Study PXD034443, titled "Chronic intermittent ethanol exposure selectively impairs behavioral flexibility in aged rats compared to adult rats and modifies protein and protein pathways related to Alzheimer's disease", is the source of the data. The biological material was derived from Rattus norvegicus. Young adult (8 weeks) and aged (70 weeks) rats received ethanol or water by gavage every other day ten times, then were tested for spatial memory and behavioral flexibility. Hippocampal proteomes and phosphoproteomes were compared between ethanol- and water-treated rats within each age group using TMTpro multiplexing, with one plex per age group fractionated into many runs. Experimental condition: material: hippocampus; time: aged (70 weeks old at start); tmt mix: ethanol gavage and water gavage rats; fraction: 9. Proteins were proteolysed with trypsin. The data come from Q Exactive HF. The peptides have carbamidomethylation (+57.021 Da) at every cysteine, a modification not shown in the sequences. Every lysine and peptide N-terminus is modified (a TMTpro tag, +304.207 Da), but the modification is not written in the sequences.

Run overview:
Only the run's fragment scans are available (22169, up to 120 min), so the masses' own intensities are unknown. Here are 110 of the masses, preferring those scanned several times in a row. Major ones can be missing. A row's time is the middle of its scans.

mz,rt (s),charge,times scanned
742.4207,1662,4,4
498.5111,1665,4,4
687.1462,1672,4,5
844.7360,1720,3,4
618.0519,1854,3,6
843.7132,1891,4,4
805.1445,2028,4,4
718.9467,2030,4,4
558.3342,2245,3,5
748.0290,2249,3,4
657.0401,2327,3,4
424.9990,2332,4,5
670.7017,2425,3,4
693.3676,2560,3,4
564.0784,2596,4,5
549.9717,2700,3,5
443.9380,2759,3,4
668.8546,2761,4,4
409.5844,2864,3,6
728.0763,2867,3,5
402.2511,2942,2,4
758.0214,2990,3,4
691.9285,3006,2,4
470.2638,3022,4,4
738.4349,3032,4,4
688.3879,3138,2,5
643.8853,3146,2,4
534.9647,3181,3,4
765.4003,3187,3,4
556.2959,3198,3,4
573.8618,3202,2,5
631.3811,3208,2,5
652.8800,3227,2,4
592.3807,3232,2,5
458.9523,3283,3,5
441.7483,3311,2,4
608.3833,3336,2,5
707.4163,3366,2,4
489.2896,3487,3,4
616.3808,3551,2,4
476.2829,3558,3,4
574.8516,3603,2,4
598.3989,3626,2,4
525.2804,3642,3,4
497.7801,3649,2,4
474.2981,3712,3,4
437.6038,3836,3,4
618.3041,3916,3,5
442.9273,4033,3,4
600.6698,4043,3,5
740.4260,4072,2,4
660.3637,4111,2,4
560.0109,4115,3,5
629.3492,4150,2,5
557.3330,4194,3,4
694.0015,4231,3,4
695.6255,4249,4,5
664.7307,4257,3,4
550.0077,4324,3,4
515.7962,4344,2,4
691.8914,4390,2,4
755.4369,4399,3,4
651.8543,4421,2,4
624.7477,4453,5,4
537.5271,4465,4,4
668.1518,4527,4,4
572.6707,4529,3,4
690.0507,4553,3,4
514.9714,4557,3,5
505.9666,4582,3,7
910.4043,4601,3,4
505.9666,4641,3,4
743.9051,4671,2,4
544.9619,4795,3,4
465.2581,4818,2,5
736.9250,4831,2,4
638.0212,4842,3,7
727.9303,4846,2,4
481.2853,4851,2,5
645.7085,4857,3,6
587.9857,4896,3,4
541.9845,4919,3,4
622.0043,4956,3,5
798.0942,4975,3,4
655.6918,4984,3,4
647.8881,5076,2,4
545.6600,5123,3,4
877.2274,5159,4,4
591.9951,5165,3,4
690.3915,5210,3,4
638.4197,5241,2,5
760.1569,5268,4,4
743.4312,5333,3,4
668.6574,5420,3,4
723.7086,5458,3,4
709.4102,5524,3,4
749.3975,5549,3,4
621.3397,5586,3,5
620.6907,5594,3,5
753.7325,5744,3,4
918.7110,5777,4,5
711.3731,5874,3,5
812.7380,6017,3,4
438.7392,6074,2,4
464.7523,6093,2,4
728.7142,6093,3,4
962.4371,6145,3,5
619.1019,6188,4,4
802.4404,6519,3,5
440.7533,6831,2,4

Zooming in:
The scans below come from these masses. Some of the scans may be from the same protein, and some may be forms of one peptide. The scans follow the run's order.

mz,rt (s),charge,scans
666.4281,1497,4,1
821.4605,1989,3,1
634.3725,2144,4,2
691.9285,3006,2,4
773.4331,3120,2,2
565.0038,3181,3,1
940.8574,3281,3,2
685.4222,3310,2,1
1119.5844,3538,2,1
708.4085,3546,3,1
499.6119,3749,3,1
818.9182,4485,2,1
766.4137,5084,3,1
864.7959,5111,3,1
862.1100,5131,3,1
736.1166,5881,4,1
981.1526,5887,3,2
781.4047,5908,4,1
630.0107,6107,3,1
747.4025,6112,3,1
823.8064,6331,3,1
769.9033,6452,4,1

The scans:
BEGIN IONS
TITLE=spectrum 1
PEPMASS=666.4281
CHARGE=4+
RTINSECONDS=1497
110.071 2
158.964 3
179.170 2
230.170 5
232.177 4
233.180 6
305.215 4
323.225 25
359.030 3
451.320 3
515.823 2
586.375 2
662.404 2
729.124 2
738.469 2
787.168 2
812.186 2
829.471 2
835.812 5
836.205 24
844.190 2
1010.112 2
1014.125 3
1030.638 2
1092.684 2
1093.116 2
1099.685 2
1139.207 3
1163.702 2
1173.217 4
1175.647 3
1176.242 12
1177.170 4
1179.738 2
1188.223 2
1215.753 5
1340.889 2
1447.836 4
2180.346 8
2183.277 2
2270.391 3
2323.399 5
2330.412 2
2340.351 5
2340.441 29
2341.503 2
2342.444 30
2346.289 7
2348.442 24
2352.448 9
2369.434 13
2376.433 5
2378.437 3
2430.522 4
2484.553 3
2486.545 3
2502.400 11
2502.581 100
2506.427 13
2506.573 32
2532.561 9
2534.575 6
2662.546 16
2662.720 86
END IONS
Peak annotations: none
Putative peptide: none found

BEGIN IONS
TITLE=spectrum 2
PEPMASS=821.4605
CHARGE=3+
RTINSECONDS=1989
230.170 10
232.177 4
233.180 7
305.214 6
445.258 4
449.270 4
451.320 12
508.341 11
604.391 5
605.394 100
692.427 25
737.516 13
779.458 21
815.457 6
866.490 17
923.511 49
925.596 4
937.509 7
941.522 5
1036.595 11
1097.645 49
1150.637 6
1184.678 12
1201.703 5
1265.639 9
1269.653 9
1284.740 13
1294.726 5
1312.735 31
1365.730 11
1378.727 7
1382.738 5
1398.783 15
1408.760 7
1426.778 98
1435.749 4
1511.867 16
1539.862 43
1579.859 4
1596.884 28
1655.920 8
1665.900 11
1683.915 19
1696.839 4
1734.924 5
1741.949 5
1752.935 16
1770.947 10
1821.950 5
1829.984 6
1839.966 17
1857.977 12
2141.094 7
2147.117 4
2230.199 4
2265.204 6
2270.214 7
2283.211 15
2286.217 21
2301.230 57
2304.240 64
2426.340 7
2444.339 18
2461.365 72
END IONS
Peak annotations: 305.214 [tag ion]; 451.320 [y1]; 508.341 [y2]; 605.394 [y3]; 692.427 [y4]; 737.516 [b1]; 779.458 [y5]; 815.457 [parent-H2O+++]; 866.490 [y6]; 923.511 [y7]; 925.596 [b3]; 1036.595 [y8]; 1097.645 [b5]; 1150.637 [y9]; 1184.678 [b6]; 1284.740 [a7]; 1294.726 [b7-H2O]; 1312.735 [b7]; 1365.730 [y11]; 1398.783 [a8]; 1408.760 [b8-H2O]; 1426.778 [b8]; 1511.867 [a9]; 1539.862 [b9]; 1579.859 [b10-NH3]; 1596.884 [b10]; 1655.920 [a11]; 1665.900 [b11-H2O]; 1683.915 [b11]; 1752.935 [b12-H2O]; 1770.947 [b12]; 1829.984 [a13]; 1839.966 [b13-H2O]; 1857.977 [b13]
Putative peptide: KSTGDSQNLGSSSPGK [confident]
Source protein: Growth arrest-specific protein 7 (Gas7, A0A8I5ZM72)

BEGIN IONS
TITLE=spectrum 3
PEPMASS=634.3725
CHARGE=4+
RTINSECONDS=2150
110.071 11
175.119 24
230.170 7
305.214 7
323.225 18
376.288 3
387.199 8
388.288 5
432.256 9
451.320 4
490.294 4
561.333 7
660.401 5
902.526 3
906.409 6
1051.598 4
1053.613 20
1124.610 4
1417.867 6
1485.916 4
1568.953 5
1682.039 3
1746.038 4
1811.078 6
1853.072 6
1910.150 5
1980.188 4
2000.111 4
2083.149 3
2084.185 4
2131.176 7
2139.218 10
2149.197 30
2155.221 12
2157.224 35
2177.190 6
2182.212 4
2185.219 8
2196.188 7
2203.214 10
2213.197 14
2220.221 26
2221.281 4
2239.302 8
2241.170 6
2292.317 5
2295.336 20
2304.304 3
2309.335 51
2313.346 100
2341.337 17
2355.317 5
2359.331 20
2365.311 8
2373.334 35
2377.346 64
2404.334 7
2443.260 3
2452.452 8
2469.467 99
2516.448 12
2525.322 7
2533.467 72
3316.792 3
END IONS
Peak annotations: 110.071 [Imm-H]; 175.119 [y1]; 305.214 [tag ion]; 387.199 [y3]; 490.294 [b2]; 561.333 [b3]; 660.401 [b4]; 902.526 [b6]; 1053.613 [y6]; 1417.867 [b8-CH4SO]; 1485.916 [y7]; 1568.953 [y8-CH4SO]; 1682.039 [y9-CH4SO]; 1746.038 [y9]; 1811.078 [y10-CH4SO]; 1910.150 [y11-CH4SO]; 2155.221 [y13-H2O]
Putative peptide: GQAVELM[+15.9949]KPHKPDR [probable]
Source protein: Protein phosphatase 1E (Ppm1e, Q80Z30)

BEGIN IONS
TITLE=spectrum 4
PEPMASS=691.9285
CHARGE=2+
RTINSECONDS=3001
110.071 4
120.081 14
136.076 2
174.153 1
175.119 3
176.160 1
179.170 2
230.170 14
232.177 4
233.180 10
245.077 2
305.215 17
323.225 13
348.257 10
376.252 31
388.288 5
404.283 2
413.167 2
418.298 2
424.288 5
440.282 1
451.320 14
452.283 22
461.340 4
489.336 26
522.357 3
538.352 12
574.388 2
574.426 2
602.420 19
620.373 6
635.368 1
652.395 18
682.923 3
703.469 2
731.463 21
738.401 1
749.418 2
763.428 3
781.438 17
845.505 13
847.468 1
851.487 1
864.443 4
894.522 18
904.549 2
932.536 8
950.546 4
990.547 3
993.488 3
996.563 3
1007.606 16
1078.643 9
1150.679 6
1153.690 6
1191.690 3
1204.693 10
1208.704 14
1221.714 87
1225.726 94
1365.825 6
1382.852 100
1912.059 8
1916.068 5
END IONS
Peak annotations: 305.215 [tag ion]; 348.257 [a1]; 376.252 [b1]; 451.320 [y1]; 461.340 [a2]; 489.336 [b2]; 538.352 [y2]; 574.426 [a3]; 602.420 [b3]; 635.368 [y3-NH3]; 652.395 [y3]; 682.923 [parent-H2O++]; 703.469 [a4]; 731.463 [b4]; 763.428 [y4-H2O]; 781.438 [y4]; 845.505 [b5]; 894.522 [y5]; 932.536 [b6]; 1007.606 [y6]; 1382.852 [parent]
Putative peptide: ALLENSK [likely]

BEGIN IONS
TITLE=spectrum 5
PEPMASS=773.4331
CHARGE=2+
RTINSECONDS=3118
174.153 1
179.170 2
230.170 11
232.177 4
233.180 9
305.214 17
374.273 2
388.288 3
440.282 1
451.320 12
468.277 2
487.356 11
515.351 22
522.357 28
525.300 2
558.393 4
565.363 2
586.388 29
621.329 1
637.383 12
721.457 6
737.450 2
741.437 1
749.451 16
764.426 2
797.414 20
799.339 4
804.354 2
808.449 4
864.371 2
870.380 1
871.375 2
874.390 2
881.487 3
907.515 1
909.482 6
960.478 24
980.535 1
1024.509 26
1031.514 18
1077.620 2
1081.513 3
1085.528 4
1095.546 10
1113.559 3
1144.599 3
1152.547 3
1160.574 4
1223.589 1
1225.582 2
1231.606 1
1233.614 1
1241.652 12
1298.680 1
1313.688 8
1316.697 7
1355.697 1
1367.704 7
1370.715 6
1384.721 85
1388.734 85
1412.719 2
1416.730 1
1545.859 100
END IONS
Peak annotations: 305.214 [tag ion]; 374.273 [a1]; 451.320 [y1]; 487.356 [a2]; 515.351 [b2]; 522.357 [y2]; 558.393 [a3]; 586.388 [b3]; 637.383 [y3]; 721.457 [a4]; 749.451 [b4]; 764.426 [parent-H2O++]; 797.414 [y4]; 881.487 [a5]; 909.482 [b5]; 960.478 [y5]; 1024.509 [b6]; 1031.514 [y6]; 1095.546 [b7]; 1144.599 [y7]; 1545.859 [parent]
Putative peptide: PLAYCDAK [confident]
Source protein: Annexin A6 (Anxa6, P48037)

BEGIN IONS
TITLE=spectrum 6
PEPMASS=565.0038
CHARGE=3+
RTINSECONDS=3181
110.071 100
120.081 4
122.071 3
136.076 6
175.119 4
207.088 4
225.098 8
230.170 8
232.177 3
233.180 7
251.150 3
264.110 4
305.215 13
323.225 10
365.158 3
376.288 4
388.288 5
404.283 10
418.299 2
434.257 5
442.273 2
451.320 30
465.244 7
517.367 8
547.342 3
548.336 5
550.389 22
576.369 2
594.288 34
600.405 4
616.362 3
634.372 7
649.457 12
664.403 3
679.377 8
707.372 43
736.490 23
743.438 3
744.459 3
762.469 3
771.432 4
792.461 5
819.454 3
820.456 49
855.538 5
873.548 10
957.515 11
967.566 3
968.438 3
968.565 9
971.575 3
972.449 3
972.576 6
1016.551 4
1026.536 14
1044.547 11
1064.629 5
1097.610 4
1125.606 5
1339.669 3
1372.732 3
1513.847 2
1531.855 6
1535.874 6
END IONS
Peak annotations: 110.071 [Imm-H]; 207.088 [internal HS-H2O]; 225.098 [internal HS]; 251.150 [internal LH]; 305.215 [tag ion]; 451.320 [y1]; 465.244 [b1]; 550.389 [y2]; 594.288 [b2]; 649.457 [y3]; 679.377 [a3]; 707.372 [b3]; 736.490 [y4]; 792.461 [a4]; 820.456 [b4]; 855.538 [y5-H2O]; 873.548 [y5]; 957.515 [b5]; 1016.551 [a6]; 1026.536 [b6-H2O]; 1044.547 [b6]; 1125.606 [b7-H2O]
Putative peptide: CEILHSVVK [confident]
Source protein: Peroxisomal ATPase PEX1 (Pex1, D3ZZB2)

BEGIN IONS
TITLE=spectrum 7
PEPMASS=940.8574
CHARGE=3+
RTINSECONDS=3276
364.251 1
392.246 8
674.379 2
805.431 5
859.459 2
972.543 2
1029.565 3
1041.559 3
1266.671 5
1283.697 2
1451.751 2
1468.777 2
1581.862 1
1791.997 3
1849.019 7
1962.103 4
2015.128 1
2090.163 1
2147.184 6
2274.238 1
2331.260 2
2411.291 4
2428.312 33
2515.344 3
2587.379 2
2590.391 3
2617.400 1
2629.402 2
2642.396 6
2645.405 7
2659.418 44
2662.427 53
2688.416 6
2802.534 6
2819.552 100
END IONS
Peak annotations: 364.251 [a1]; 392.246 [b1]; 674.379 [b4]; 805.431 [y8]; 859.459 [b6]; 972.543 [b7]; 1029.565 [b8]; 1041.559 [y10-NH3]; 1266.671 [y12-NH3]; 1283.697 [y12]; 1451.751 [y14-NH3]; 1468.777 [y14]; 1581.862 [y15]; 1791.997 [y17]; 1849.019 [y18]; 1962.103 [y19]; 2090.163 [y20]; 2147.184 [y21]; 2629.402 [b24-NH3]
Putative peptide: SPGQGQLGPLLGQPQPRPPPQGGPR [probable]
Source protein: Synapsin-3 (Syn3, O70441)

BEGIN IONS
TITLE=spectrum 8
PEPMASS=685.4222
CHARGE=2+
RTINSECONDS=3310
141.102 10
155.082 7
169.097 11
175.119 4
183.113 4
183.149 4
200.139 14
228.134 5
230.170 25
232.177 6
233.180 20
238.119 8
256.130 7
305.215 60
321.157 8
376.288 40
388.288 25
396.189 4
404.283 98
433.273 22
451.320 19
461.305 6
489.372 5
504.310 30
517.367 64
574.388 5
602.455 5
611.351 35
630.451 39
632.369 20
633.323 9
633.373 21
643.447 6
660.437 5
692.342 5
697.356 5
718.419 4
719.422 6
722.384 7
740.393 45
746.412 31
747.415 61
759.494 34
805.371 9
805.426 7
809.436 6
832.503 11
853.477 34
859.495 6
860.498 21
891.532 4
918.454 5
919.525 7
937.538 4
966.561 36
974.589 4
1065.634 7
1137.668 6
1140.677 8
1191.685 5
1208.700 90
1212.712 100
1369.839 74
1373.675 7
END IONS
Peak annotations: 305.215 [tag ion]; 376.288 [a1]; 404.283 [b1]; 451.320 [y1]; 891.532 [a6]; 919.525 [b6]; 966.561 [y6]; 1369.839 [parent]
Putative peptide: VPMLSSK [possible]
Source protein: Plasma protease C1 inhibitor (Serping1, Q6P734), if the peptide is right

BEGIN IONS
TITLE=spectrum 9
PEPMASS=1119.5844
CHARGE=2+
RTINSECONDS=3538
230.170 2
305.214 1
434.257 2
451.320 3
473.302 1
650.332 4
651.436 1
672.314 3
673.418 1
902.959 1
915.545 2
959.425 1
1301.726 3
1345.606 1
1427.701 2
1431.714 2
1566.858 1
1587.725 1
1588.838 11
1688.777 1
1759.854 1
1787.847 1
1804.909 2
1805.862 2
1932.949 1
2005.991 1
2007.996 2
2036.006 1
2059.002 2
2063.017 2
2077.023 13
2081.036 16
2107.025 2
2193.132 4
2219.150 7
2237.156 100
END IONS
Peak annotations: 305.214 [tag ion]; 434.257 [b1]; 451.320 [y1]; 650.332 [b3]; 651.436 [y3]; 902.959 [y14++]; 915.545 [y5]; 1301.726 [y9]; 1587.725 [b12]; 1588.838 [y12]; 1688.777 [b13]; 1759.854 [a14]; 1787.847 [b14]; 1804.909 [y14]
Putative peptide: ETDGTEGTVEIETVK and a sodium ion in place of a proton (+21.982 Da), position not fixed by the fragments [probable]
Source protein: Protein phosphatase 1E (Ppm1e, Q80Z30)

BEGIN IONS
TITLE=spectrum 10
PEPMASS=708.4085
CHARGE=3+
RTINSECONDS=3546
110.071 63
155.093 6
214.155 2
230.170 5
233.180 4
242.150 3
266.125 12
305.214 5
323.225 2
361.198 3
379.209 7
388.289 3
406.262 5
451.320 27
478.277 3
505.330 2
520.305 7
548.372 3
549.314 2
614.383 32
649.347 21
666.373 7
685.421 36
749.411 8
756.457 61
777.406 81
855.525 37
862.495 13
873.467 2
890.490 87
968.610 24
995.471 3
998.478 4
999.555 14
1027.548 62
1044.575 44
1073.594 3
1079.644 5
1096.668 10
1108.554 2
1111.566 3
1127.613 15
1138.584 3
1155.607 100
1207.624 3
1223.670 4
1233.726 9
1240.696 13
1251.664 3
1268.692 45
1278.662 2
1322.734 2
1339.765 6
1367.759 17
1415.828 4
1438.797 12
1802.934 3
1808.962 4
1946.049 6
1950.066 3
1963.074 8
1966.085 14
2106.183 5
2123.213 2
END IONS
Peak annotations: 110.071 [Imm-H]; 214.155 [internal QI-CO]; 242.150 [internal QI]; 266.125 [internal HQ]; 305.214 [tag ion]; 379.209 [internal QIH]; 406.262 [b1]; 451.320 [y1]; 478.277 [internal HQLV]; 520.305 [b2]; 614.383 [y2]; 649.347 [b3]; 685.421 [y3]; 749.411 [a4]; 756.457 [y4]; 777.406 [b4]; 855.525 [y5]; 862.495 [a5]; 873.467 [b5-NH3]; 890.490 [b5]; 968.610 [y6]; 999.555 [a6]; 1027.548 [b6]; 1079.644 [y7-NH3]; 1096.668 [y7]; 1127.613 [a7]; 1138.584 [b7-NH3]; 1155.607 [b7]; 1233.726 [y8]; 1240.696 [a8]; 1251.664 [b8-NH3]; 1268.692 [b8]; 1339.765 [a9]; 1367.759 [b9]; 1438.797 [b10]; 2123.213 [parent]
Putative peptide: TNEQIHQLVAAYK [confident]
Source protein: Annexin A6 (Anxa6, P48037)

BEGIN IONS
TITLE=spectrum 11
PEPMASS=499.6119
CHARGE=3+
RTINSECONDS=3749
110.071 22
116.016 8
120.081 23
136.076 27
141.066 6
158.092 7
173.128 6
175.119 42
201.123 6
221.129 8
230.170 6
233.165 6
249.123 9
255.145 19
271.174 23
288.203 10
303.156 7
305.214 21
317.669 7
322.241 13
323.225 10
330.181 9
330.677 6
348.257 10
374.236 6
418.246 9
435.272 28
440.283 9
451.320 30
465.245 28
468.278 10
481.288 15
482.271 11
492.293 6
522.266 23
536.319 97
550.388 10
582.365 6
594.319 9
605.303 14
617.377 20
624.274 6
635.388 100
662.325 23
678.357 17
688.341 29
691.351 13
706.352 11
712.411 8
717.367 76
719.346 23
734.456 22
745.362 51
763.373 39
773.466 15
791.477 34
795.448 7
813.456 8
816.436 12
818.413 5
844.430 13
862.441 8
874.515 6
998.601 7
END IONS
Peak annotations: 120.081 [Imm-F]; 141.066 [internal GT[-18.0106]]; 158.092 [y1-NH3]; 173.128 [internal VT-CO]; 175.119 [y1]; 201.123 [internal VT]; 221.129 [internal TF-CO]; 249.123 [internal TF]; 271.174 [y2-NH3]; 288.203 [y2]; 305.214 [tag ion]; 418.246 [y3-NH3]; 435.272 [y3]; 465.245 [b1]; 522.266 [b2]; 536.319 [y4]; 605.303 [b3]; 617.377 [y5-H2O]; 635.388 [y5]; 678.357 [a4]; 688.341 [b4-H2O]; 706.352 [b4]; 734.456 [y6]; 745.362 [b5-H2O]; 763.373 [b5]; 773.466 [y7-H2O]; 791.477 [y7]; 844.430 [b6-H2O]; 862.441 [b6]; 874.515 [y8-H2O]
Putative peptide: CGT[-18.0106]TGVVTFIR [likely]; CGTT[-18.0106]GVVTFIR [unlikely]
Source protein: Protein phosphatase 1E (Ppm1e, Q80Z30)

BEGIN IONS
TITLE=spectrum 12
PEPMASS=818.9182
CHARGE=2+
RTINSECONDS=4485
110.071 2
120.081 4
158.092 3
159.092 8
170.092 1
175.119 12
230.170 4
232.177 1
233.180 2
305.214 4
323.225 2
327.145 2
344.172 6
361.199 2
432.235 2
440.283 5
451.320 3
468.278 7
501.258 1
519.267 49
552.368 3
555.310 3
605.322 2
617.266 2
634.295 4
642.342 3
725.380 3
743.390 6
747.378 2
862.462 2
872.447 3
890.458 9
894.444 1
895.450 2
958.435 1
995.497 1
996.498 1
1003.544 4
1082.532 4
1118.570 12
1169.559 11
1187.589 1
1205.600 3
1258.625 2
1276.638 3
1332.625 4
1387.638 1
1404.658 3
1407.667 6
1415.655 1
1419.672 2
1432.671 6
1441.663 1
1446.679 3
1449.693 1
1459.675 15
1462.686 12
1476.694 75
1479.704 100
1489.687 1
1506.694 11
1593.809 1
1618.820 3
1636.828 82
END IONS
Peak annotations: 120.081 [Imm-F]; 158.092 [y1-NH3]; 159.092 [Imm-W]; 175.119 [y1]; 305.214 [tag ion]; 344.172 [y2-NH3]; 361.199 [y2]; 432.235 [y3]; 440.283 [a1]; 468.278 [b1]; 501.258 [y4-H2O]; 519.267 [y4]; 555.310 [b2]; 617.266 [y5-NH3]; 634.295 [y5]; 642.342 [b3]; 725.380 [b4-H2O]; 743.390 [b4]; 747.378 [y6]; 862.462 [a5]; 872.447 [b5-H2O]; 890.458 [b5]; 894.444 [y7]; 995.497 [y8]; 996.498 [y8 13C]; 1003.544 [b6]; 1082.532 [y9]; 1118.570 [b7]; 1169.559 [y10]; 1187.589 [b8-H2O]; 1205.600 [b8]; 1258.625 [b9-H2O]; 1276.638 [b9]; 1636.828 [parent]
Putative peptide: YSSTFLDSAWR [confident]
Source protein: Phosphofurin acidic cluster sorting protein 1 (Pacs1, O88588)

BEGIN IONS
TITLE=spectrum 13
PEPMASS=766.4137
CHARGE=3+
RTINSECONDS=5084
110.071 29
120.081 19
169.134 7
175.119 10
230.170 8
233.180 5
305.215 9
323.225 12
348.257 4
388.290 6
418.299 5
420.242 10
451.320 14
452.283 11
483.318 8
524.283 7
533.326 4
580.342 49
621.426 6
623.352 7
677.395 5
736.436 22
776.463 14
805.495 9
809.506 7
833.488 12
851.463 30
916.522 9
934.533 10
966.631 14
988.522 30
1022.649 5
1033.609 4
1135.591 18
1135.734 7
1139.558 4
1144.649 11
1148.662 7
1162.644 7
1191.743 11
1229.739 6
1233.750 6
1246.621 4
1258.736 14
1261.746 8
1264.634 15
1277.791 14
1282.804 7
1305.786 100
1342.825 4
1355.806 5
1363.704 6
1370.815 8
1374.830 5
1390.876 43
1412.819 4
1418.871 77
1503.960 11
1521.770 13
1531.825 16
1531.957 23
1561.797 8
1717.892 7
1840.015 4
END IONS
Peak annotations: 110.071 [Imm-H]; 120.081 [Imm-F]; 175.119 [y1]; 305.215 [tag ion]; 452.283 [b1]; 524.283 [y4]; 580.342 [b2]; 623.352 [y5]; 677.395 [b3]; 736.436 [y6]; 776.463 [b4]; 805.495 [a5]; 833.488 [b5]; 851.463 [y7]; 916.522 [b6-H2O]; 934.533 [b6]; 988.522 [y8]; 1033.609 [b7]; 1135.591 [y9]; 1162.644 [b8]; 1246.621 [y10-H2O]; 1264.634 [y10]; 1363.704 [y11]; 1521.770 [y13]; 1561.797 [b11]; 1717.892 [y15]
Putative peptide: FQPVGTVEFHDLVTFTR [confident]
Source protein: Immunoglobulin superfamily member 3 (Igsf3, A0A8I6AJX2)

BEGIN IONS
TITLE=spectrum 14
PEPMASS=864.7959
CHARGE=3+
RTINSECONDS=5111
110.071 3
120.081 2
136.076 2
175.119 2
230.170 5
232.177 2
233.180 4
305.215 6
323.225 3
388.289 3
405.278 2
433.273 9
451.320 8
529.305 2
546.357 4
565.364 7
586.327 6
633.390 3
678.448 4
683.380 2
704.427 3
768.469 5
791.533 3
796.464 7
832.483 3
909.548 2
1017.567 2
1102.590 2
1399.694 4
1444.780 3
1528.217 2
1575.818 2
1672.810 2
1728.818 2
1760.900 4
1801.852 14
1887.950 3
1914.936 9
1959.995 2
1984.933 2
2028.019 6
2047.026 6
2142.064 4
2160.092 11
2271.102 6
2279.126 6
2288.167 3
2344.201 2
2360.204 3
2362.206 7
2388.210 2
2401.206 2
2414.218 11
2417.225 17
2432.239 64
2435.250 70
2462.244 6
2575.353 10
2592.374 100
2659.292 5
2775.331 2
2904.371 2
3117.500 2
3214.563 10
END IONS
Peak annotations: 305.215 [tag ion]; 405.278 [a1]; 433.273 [b1]; 451.320 [y1]; 546.357 [b2]; 565.364 [y2]; 633.390 [b3]; 678.448 [y3]; 704.427 [b4]; 791.533 [y4]; 832.483 [b5]; 1017.567 [b7]; 1102.590 [y6]; 1444.780 [y9]; 1575.818 [y10]; 1760.900 [y12]; 1801.852 [b13]; 1914.936 [b14]; 1959.995 [y14]; 2028.019 [b15]; 2047.026 [y15]; 2142.064 [b16]; 2592.374 [parent]
Putative peptide: QLSAQGQMTQLCELINK and a sodium ion in place of a proton (+21.982 Da), position not fixed by the fragments [probable]
Source protein: COP9 signalosome complex subunit 3 (Cops3, Q68FW9)

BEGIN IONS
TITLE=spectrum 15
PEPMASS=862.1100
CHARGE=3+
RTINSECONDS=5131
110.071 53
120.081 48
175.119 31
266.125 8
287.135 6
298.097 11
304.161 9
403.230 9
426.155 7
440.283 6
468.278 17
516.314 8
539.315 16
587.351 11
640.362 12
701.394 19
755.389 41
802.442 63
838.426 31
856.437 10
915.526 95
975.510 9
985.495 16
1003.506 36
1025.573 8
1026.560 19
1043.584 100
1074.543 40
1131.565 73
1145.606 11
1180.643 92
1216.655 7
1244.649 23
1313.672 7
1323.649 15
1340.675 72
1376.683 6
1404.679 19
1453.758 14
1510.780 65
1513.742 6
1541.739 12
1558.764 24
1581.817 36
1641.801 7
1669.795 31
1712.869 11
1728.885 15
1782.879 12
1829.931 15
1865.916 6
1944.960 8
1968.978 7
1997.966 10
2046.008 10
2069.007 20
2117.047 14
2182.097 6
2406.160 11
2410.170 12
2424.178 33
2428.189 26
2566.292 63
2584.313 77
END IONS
Peak annotations: 110.071 [Imm-H]; 120.081 [Imm-F]; 175.119 [y1]; 266.125 [internal HQ]; 287.135 [y2-NH3]; 298.097 [internal CH]; 304.161 [y2]; 403.230 [y3]; 426.155 [internal CHQ]; 440.283 [a1]; 468.278 [b1]; 516.314 [y4]; 539.315 [b2]; 587.351 [y5]; 640.362 [b3]; 701.394 [y6]; 755.389 [b4]; 802.442 [y7]; 838.426 [b5-H2O]; 856.437 [b5]; 915.526 [y8]; 975.510 [a6]; 985.495 [b6-H2O]; 1003.506 [b6]; 1025.573 [y9-H2O]; 1026.560 [y9-NH3]; 1043.584 [y9]; 1074.543 [b7]; 1131.565 [b8]; 1180.643 [y10]; 1216.655 [a9]; 1244.649 [b9]; 1323.649 [y11-NH3]; 1340.675 [y11]; 1376.683 [a10]; 1404.679 [b10]; 1453.758 [y12]; 1510.780 [y13]; 1513.742 [a11]; 1541.739 [b11]; 1581.817 [y14]; 1641.801 [a12]; 1669.795 [b12]; 1728.885 [y15]; 1782.879 [b13]; 1829.931 [y16]; 1865.916 [b14-H2O]; 1944.960 [y17]; 1997.966 [b15]; 2046.008 [y18]; 2069.007 [b16]; 2117.047 [y19]; 2182.097 [b17]; 2584.313 [parent]
Putative peptide: YATDTFAGLCHQLTNALVER [confident]
Source protein: COP9 signalosome complex subunit 3 (Cops3, Q68FW9)

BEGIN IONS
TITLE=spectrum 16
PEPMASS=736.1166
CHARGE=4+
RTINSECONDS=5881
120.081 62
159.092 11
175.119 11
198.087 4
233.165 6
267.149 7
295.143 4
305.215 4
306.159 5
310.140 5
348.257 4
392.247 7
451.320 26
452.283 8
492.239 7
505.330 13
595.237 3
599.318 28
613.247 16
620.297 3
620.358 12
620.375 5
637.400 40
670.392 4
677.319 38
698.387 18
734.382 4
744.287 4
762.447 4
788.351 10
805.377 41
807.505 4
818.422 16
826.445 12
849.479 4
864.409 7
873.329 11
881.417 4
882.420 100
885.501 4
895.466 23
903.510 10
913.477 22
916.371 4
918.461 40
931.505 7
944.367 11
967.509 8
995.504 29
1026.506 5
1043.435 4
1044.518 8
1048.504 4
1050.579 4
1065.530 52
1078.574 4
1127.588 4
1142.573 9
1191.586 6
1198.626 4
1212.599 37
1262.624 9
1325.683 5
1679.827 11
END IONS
Peak annotations: 120.081 [Imm-F]; 159.092 [Imm-W]; 305.215 [tag ion]; 310.140 [internal PPD]; 451.320 [y1]; 452.283 [b1]; 599.318 [b2]; 613.247 [internal PPDTSD]; 620.375 [y2-NH3]; 637.400 [y2]; 670.392 [a3]; 698.387 [b3]; 762.447 [b4-CH4SO]; 807.505 [y4]; 826.445 [b4]; 849.479 [b5-CH4SO]; 895.466 [b5-H2O]; 913.477 [b5]; 1026.506 [b6-H2O]; 1044.518 [b6]; 1127.588 [b7-CH4SO]; 1191.586 [b7]; 1198.626 [b8-CH4SO]; 1262.624 [b8]; 1679.827 [y12]
Putative peptide: FM[+15.9949]VQSMFAPPDTSDMEAVWK [confident]
Source protein: Vesicle-associated membrane protein-associated protein B (Vapb, Q9Z269)

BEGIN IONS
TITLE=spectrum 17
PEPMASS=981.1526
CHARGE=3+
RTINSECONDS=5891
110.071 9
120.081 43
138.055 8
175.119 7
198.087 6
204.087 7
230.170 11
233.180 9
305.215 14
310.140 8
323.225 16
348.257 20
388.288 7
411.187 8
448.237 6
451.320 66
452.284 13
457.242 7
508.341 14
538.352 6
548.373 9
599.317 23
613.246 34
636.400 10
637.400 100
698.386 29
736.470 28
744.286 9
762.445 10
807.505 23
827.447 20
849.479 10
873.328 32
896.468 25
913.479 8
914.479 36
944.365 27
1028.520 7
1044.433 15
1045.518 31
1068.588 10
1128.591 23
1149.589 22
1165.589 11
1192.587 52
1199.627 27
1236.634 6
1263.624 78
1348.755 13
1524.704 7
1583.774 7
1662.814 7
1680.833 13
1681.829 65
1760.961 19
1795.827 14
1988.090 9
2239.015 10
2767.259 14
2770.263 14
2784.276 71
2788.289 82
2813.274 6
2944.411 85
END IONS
The same neutral mass as scan 16, in a different charge state and at about the same time. Recurring here: scan 16's b1, b2, b3, b5, y1, y2 and y4.
Peak annotations: 120.081 [Imm-F]; 305.215 [tag ion]; 310.140 [internal PPD]; 411.187 [internal PPDT]; 451.320 [y1]; 452.284 [b1]; 599.317 [b2]; 613.246 [internal PPDTSD]; 637.400 [y2]; 698.386 [b3]; 736.470 [y3]; 762.445 [b4-CH4SO]; 807.505 [y4]; 849.479 [b5-CH4SO]; 913.479 [b5]; 1165.589 [y7-NH3]; 1662.814 [y12-NH3]
Putative peptide: FM[+15.9949]VQSMFAPPDTSDMEAVWK [probable]
Source protein: Vesicle-associated membrane protein-associated protein B (Vapb, Q9Z269)

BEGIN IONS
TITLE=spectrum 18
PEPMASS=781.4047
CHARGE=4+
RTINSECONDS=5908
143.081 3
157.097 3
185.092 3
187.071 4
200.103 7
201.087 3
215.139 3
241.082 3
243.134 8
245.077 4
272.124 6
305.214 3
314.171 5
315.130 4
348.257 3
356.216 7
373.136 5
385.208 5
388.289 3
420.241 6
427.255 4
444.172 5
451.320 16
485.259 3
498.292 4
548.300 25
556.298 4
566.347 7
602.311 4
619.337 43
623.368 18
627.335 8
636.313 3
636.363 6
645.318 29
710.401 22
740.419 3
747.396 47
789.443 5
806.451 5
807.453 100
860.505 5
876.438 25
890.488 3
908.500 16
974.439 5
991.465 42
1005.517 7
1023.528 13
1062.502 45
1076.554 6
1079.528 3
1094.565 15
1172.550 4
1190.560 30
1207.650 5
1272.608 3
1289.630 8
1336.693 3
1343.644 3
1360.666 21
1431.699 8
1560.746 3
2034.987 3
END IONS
Peak annotations: 143.081 [internal AA]; 157.097 [internal PS-CO]; 185.092 [internal PS]; 187.071 [internal DA]; 200.103 [internal QA]; 201.087 [internal AE]; 215.139 [internal EI-CO]; 243.134 [internal EI]; 245.077 [internal ED]; 272.124 [internal AAE]; 305.214 [tag ion]; 314.171 [internal AEI]; 315.130 [internal DAQ]; 356.216 [internal EIL]; 373.136 [internal QED]; 385.208 [internal AAEI]; 420.241 [b1]; 427.255 [internal AEIL]; 444.172 [internal AQED]; 451.320 [y1]; 485.259 [internal EILE]; 548.300 [b2]; 566.347 [y2]; 602.311 [b3-NH3]; 619.337 [b3]; 623.368 [y3]; 710.401 [y4]; 747.396 [b4]; 789.443 [y5-H2O]; 807.453 [y5]; 876.438 [b5]; 890.488 [y6-H2O]; 908.500 [y6]; 974.439 [b6-NH3]; 991.465 [b6]; 1005.517 [y7-H2O]; 1023.528 [y7]; 1062.502 [b7]; 1076.554 [y8-H2O]; 1094.565 [y8]; 1172.550 [b8-H2O]; 1190.560 [b8]; 1207.650 [y9]; 1272.608 [b9-NH3]; 1289.630 [b9]; 1336.693 [y10]; 1343.644 [b10-NH3]; 1360.666 [b10]; 1431.699 [b11]; 1560.746 [b12]
Putative peptide: DQAQEDAQVAAEILEIADTPSGDK [confident]
Source protein: Annexin A6 (Anxa6, P48037)

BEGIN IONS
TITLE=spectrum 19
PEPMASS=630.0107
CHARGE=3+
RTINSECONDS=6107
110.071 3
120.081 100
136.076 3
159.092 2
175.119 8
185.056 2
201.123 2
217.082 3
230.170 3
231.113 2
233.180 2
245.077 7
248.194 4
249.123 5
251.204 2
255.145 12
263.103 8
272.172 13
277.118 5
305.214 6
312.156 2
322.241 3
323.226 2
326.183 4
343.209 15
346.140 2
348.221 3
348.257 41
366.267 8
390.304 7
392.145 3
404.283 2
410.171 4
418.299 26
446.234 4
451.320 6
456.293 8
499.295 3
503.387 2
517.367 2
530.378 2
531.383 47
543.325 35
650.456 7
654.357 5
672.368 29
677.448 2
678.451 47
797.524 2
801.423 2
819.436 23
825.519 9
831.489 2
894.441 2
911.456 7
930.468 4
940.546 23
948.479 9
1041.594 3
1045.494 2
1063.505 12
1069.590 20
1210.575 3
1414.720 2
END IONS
Peak annotations: 120.081 [Imm-F]; 175.119 [y1]; 201.123 [internal SI]; 217.082 [internal ES]; 245.077 [internal DE]; 249.123 [internal EF-CO]; 255.145 [y2-NH3]; 263.103 [internal FD]; 272.172 [y2]; 277.118 [internal EF]; 305.214 [tag ion]; 326.183 [y3-NH3]; 343.209 [y3]; 390.304 [a1]; 392.145 [internal FDE]; 410.171 [internal FFD]; 418.299 [b1]; 456.293 [y4]; 503.387 [a2]; 531.383 [b2]; 543.325 [y5]; 650.456 [a3]; 654.357 [y6-H2O]; 672.368 [y6]; 678.451 [b3]; 797.524 [a4]; 801.423 [y7-H2O]; 819.436 [y7]; 825.519 [b4]; 930.468 [y8-H2O]; 940.546 [b5]; 948.479 [y8]; 1041.594 [a6]; 1045.494 [y9-H2O]; 1063.505 [y9]; 1069.590 [b6]; 1210.575 [y10]; 1414.720 [b9-H2O]
Putative peptide: ILFFDEFESIAPR [confident]
Source protein: Peroxisomal ATPase PEX1 (Pex1, D3ZZB2)

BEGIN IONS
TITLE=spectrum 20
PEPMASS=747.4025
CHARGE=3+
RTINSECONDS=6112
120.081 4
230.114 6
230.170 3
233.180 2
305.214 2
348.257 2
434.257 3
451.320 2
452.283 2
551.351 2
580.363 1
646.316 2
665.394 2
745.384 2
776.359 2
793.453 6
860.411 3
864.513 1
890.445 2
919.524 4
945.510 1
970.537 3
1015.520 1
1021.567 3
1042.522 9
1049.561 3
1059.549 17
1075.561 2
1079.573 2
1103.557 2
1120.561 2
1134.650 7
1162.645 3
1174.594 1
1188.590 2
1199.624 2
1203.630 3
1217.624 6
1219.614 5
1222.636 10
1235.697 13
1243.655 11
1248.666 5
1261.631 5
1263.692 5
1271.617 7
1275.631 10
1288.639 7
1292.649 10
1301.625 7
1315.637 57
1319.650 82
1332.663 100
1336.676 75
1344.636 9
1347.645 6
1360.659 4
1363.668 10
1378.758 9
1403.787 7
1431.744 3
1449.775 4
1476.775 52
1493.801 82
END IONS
Peak annotations: 120.081 [Imm-F]; 305.214 [tag ion]; 452.283 [b1]; 551.351 [b2]; 646.316 [y6]; 665.394 [b3]; 745.384 [y7]; 793.453 [b4]; 860.411 [y8]; 1120.561 [y10]
Putative peptide: FVNQIVDFLDVSPEGTR [possible]
Source protein: Matrilin-4 (Matn4_predicted, A6JX79), if the peptide is right

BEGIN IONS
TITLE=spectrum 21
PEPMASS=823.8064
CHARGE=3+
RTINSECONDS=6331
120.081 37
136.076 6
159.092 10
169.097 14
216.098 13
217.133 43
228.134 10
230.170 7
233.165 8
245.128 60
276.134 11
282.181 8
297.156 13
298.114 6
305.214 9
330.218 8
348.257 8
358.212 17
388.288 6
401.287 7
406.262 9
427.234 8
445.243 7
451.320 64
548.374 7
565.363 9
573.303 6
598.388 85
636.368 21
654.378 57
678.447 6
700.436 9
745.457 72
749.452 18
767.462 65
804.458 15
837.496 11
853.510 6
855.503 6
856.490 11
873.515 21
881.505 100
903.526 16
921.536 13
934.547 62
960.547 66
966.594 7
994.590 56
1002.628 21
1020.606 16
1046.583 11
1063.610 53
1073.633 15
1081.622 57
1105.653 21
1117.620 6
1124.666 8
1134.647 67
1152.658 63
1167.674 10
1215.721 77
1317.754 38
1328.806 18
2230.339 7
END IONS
Peak annotations: 120.081 [Imm-F]; 169.097 [internal AP]; 216.098 [internal SQ]; 217.133 [internal PF-CO]; 228.134 [internal LN]; 245.128 [internal PF]; 276.134 [internal QF]; 305.214 [tag ion]; 358.212 [internal PFI]; 406.262 [b1]; 445.243 [internal PFIS]; 451.320 [y1]; 573.303 [internal PFISQ]; 598.388 [y2]; 636.368 [b3-H2O]; 654.378 [b3]; 745.457 [y3]; 749.452 [b4-H2O]; 767.462 [b4]; 853.510 [a5]; 855.503 [y4-H2O]; 856.490 [y4-NH3]; 873.515 [y4]; 881.505 [b5]; 960.547 [y5]; 966.594 [a6]; 994.590 [b6]; 1063.610 [b7-H2O]; 1073.633 [y6]; 1081.622 [b7]; 1124.666 [a8]; 1134.647 [b8-H2O]; 1152.658 [b8]; 1317.754 [y8]
Putative peptide: TFTLNLSAPFISQFFK [confident]
Source protein: Adenosine kinase (Adk, Q64640)

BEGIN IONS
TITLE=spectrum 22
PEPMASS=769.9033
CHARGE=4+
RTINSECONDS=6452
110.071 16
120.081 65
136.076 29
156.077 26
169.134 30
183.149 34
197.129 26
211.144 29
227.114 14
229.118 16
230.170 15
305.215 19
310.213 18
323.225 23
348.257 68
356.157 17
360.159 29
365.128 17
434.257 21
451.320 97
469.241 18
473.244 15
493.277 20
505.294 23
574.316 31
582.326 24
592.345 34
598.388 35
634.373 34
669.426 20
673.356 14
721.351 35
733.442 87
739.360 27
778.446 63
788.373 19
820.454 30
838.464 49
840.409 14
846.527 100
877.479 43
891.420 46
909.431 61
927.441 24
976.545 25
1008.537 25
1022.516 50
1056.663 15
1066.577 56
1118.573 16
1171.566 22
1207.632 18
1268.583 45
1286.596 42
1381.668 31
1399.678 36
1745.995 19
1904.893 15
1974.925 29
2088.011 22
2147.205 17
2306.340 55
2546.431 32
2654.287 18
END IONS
Peak annotations: 110.071 [Imm-H]; 156.077 [y1]; 227.114 [y2]; 305.215 [tag ion]; 310.213 [internal PVL]; 356.157 [y3]; 360.159 [internal LMD]; 434.257 [b1]; 469.241 [y4]; 473.244 [internal LMDL]; 505.294 [b2]; 574.316 [b3-H2O]; 582.326 [y5]; 721.351 [b4-H2O]; 739.360 [b4]; 778.446 [y7]; 840.409 [b5]; 909.431 [b6-H2O]; 927.441 [b6]; 1008.537 [y9]; 1022.516 [b7-H2O]; 1066.577 [y19-H2O++]; 1171.566 [b8]; 1207.632 [y11]; 1268.583 [b9-H2O]; 1286.596 [b9]; 1381.668 [b10-H2O]; 1399.678 [b10]
Putative peptide: EASM[+15.9949]TSLMDLMLLLAQTEPVLIEAH [confident]
Source protein: Tubulin-specific chaperone D (Tbcd, A0A8I5ZJB6)

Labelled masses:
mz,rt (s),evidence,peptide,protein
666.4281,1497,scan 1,not assigned,-
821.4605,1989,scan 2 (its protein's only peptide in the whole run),KSTGDSQNLGSSSPGK,Gas7 (rests on one peptide)
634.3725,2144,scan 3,GQAVELM[+15.9949]KPHKPDR,Ppm1e
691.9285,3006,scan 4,ALLENSK (uncertain),-
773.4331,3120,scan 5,PLAYCDAK,Anxa6
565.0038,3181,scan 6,CEILHSVVK,Pex1
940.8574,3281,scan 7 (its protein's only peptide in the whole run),SPGQGQLGPLLGQPQPRPPPQGGPR,Syn3 (rests on one peptide)
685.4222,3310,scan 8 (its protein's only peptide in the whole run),VPMLSSK (only a guess),"Serping1, if the peptide is right (rests on one peptide)"
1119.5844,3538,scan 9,ETDGTEGTVEIETVK + a sodium ion in place of a proton (+21.982 Da) (site open),Ppm1e
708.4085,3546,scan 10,TNEQIHQLVAAYK,Anxa6
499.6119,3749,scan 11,CGT[-18.0106]TGVVTFIR (site uncertain),Ppm1e
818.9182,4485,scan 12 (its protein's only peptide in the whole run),YSSTFLDSAWR,Pacs1 (rests on one peptide)
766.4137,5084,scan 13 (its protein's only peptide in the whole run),FQPVGTVEFHDLVTFTR,Igsf3 (rests on one peptide)
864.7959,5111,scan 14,QLSAQGQMTQLCELINK + a sodium ion in place of a proton (+21.982 Da) (site open),Cops3
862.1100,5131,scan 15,YATDTFAGLCHQLTNALVER,Cops3
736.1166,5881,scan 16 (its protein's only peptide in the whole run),FM[+15.9949]VQSMFAPPDTSDMEAVWK,Vapb (rests on one peptide)
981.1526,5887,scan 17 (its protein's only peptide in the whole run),FM[+15.9949]VQSMFAPPDTSDMEAVWK,Vapb (rests on one peptide)
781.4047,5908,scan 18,DQAQEDAQVAAEILEIADTPSGDK,Anxa6
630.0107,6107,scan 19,ILFFDEFESIAPR,Pex1
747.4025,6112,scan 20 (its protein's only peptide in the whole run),FVNQIVDFLDVSPEGTR (uncertain),"Matrilin-4 (A6JX79), if the peptide is right (rests on one peptide)"
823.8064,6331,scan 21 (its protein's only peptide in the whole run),TFTLNLSAPFISQFFK,Adk (rests on one peptide)
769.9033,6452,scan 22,EASM[+15.9949]TSLMDLMLLLAQTEPVLIEAH,Tbcd

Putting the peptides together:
- Scans 3, 9 and 11: 3 peptides of Protein phosphatase 1E (Ppm1e, Q80Z30). These scans cover residues 183-197, 325-335 and 355-368 of its 750 residues.
- Scans 5, 10 and 18: 3 peptides of Annexin A6 (Anxa6, P48037). These scans cover residues 92-99, 123-135 and 517-540 of its 673 residues.
- Scans 6 and 19: 2 peptides of Peroxisomal ATPase PEX1 (Pex1, D3ZZB2). These scans cover residues 746-754 and 936-948 of its 1292 residues.
- Scans 14 and 15: 2 peptides of COP9 signalosome complex subunit 3 (Cops3, Q68FW9). These scans cover residues 14-30 and 95-114 of its 423 residues.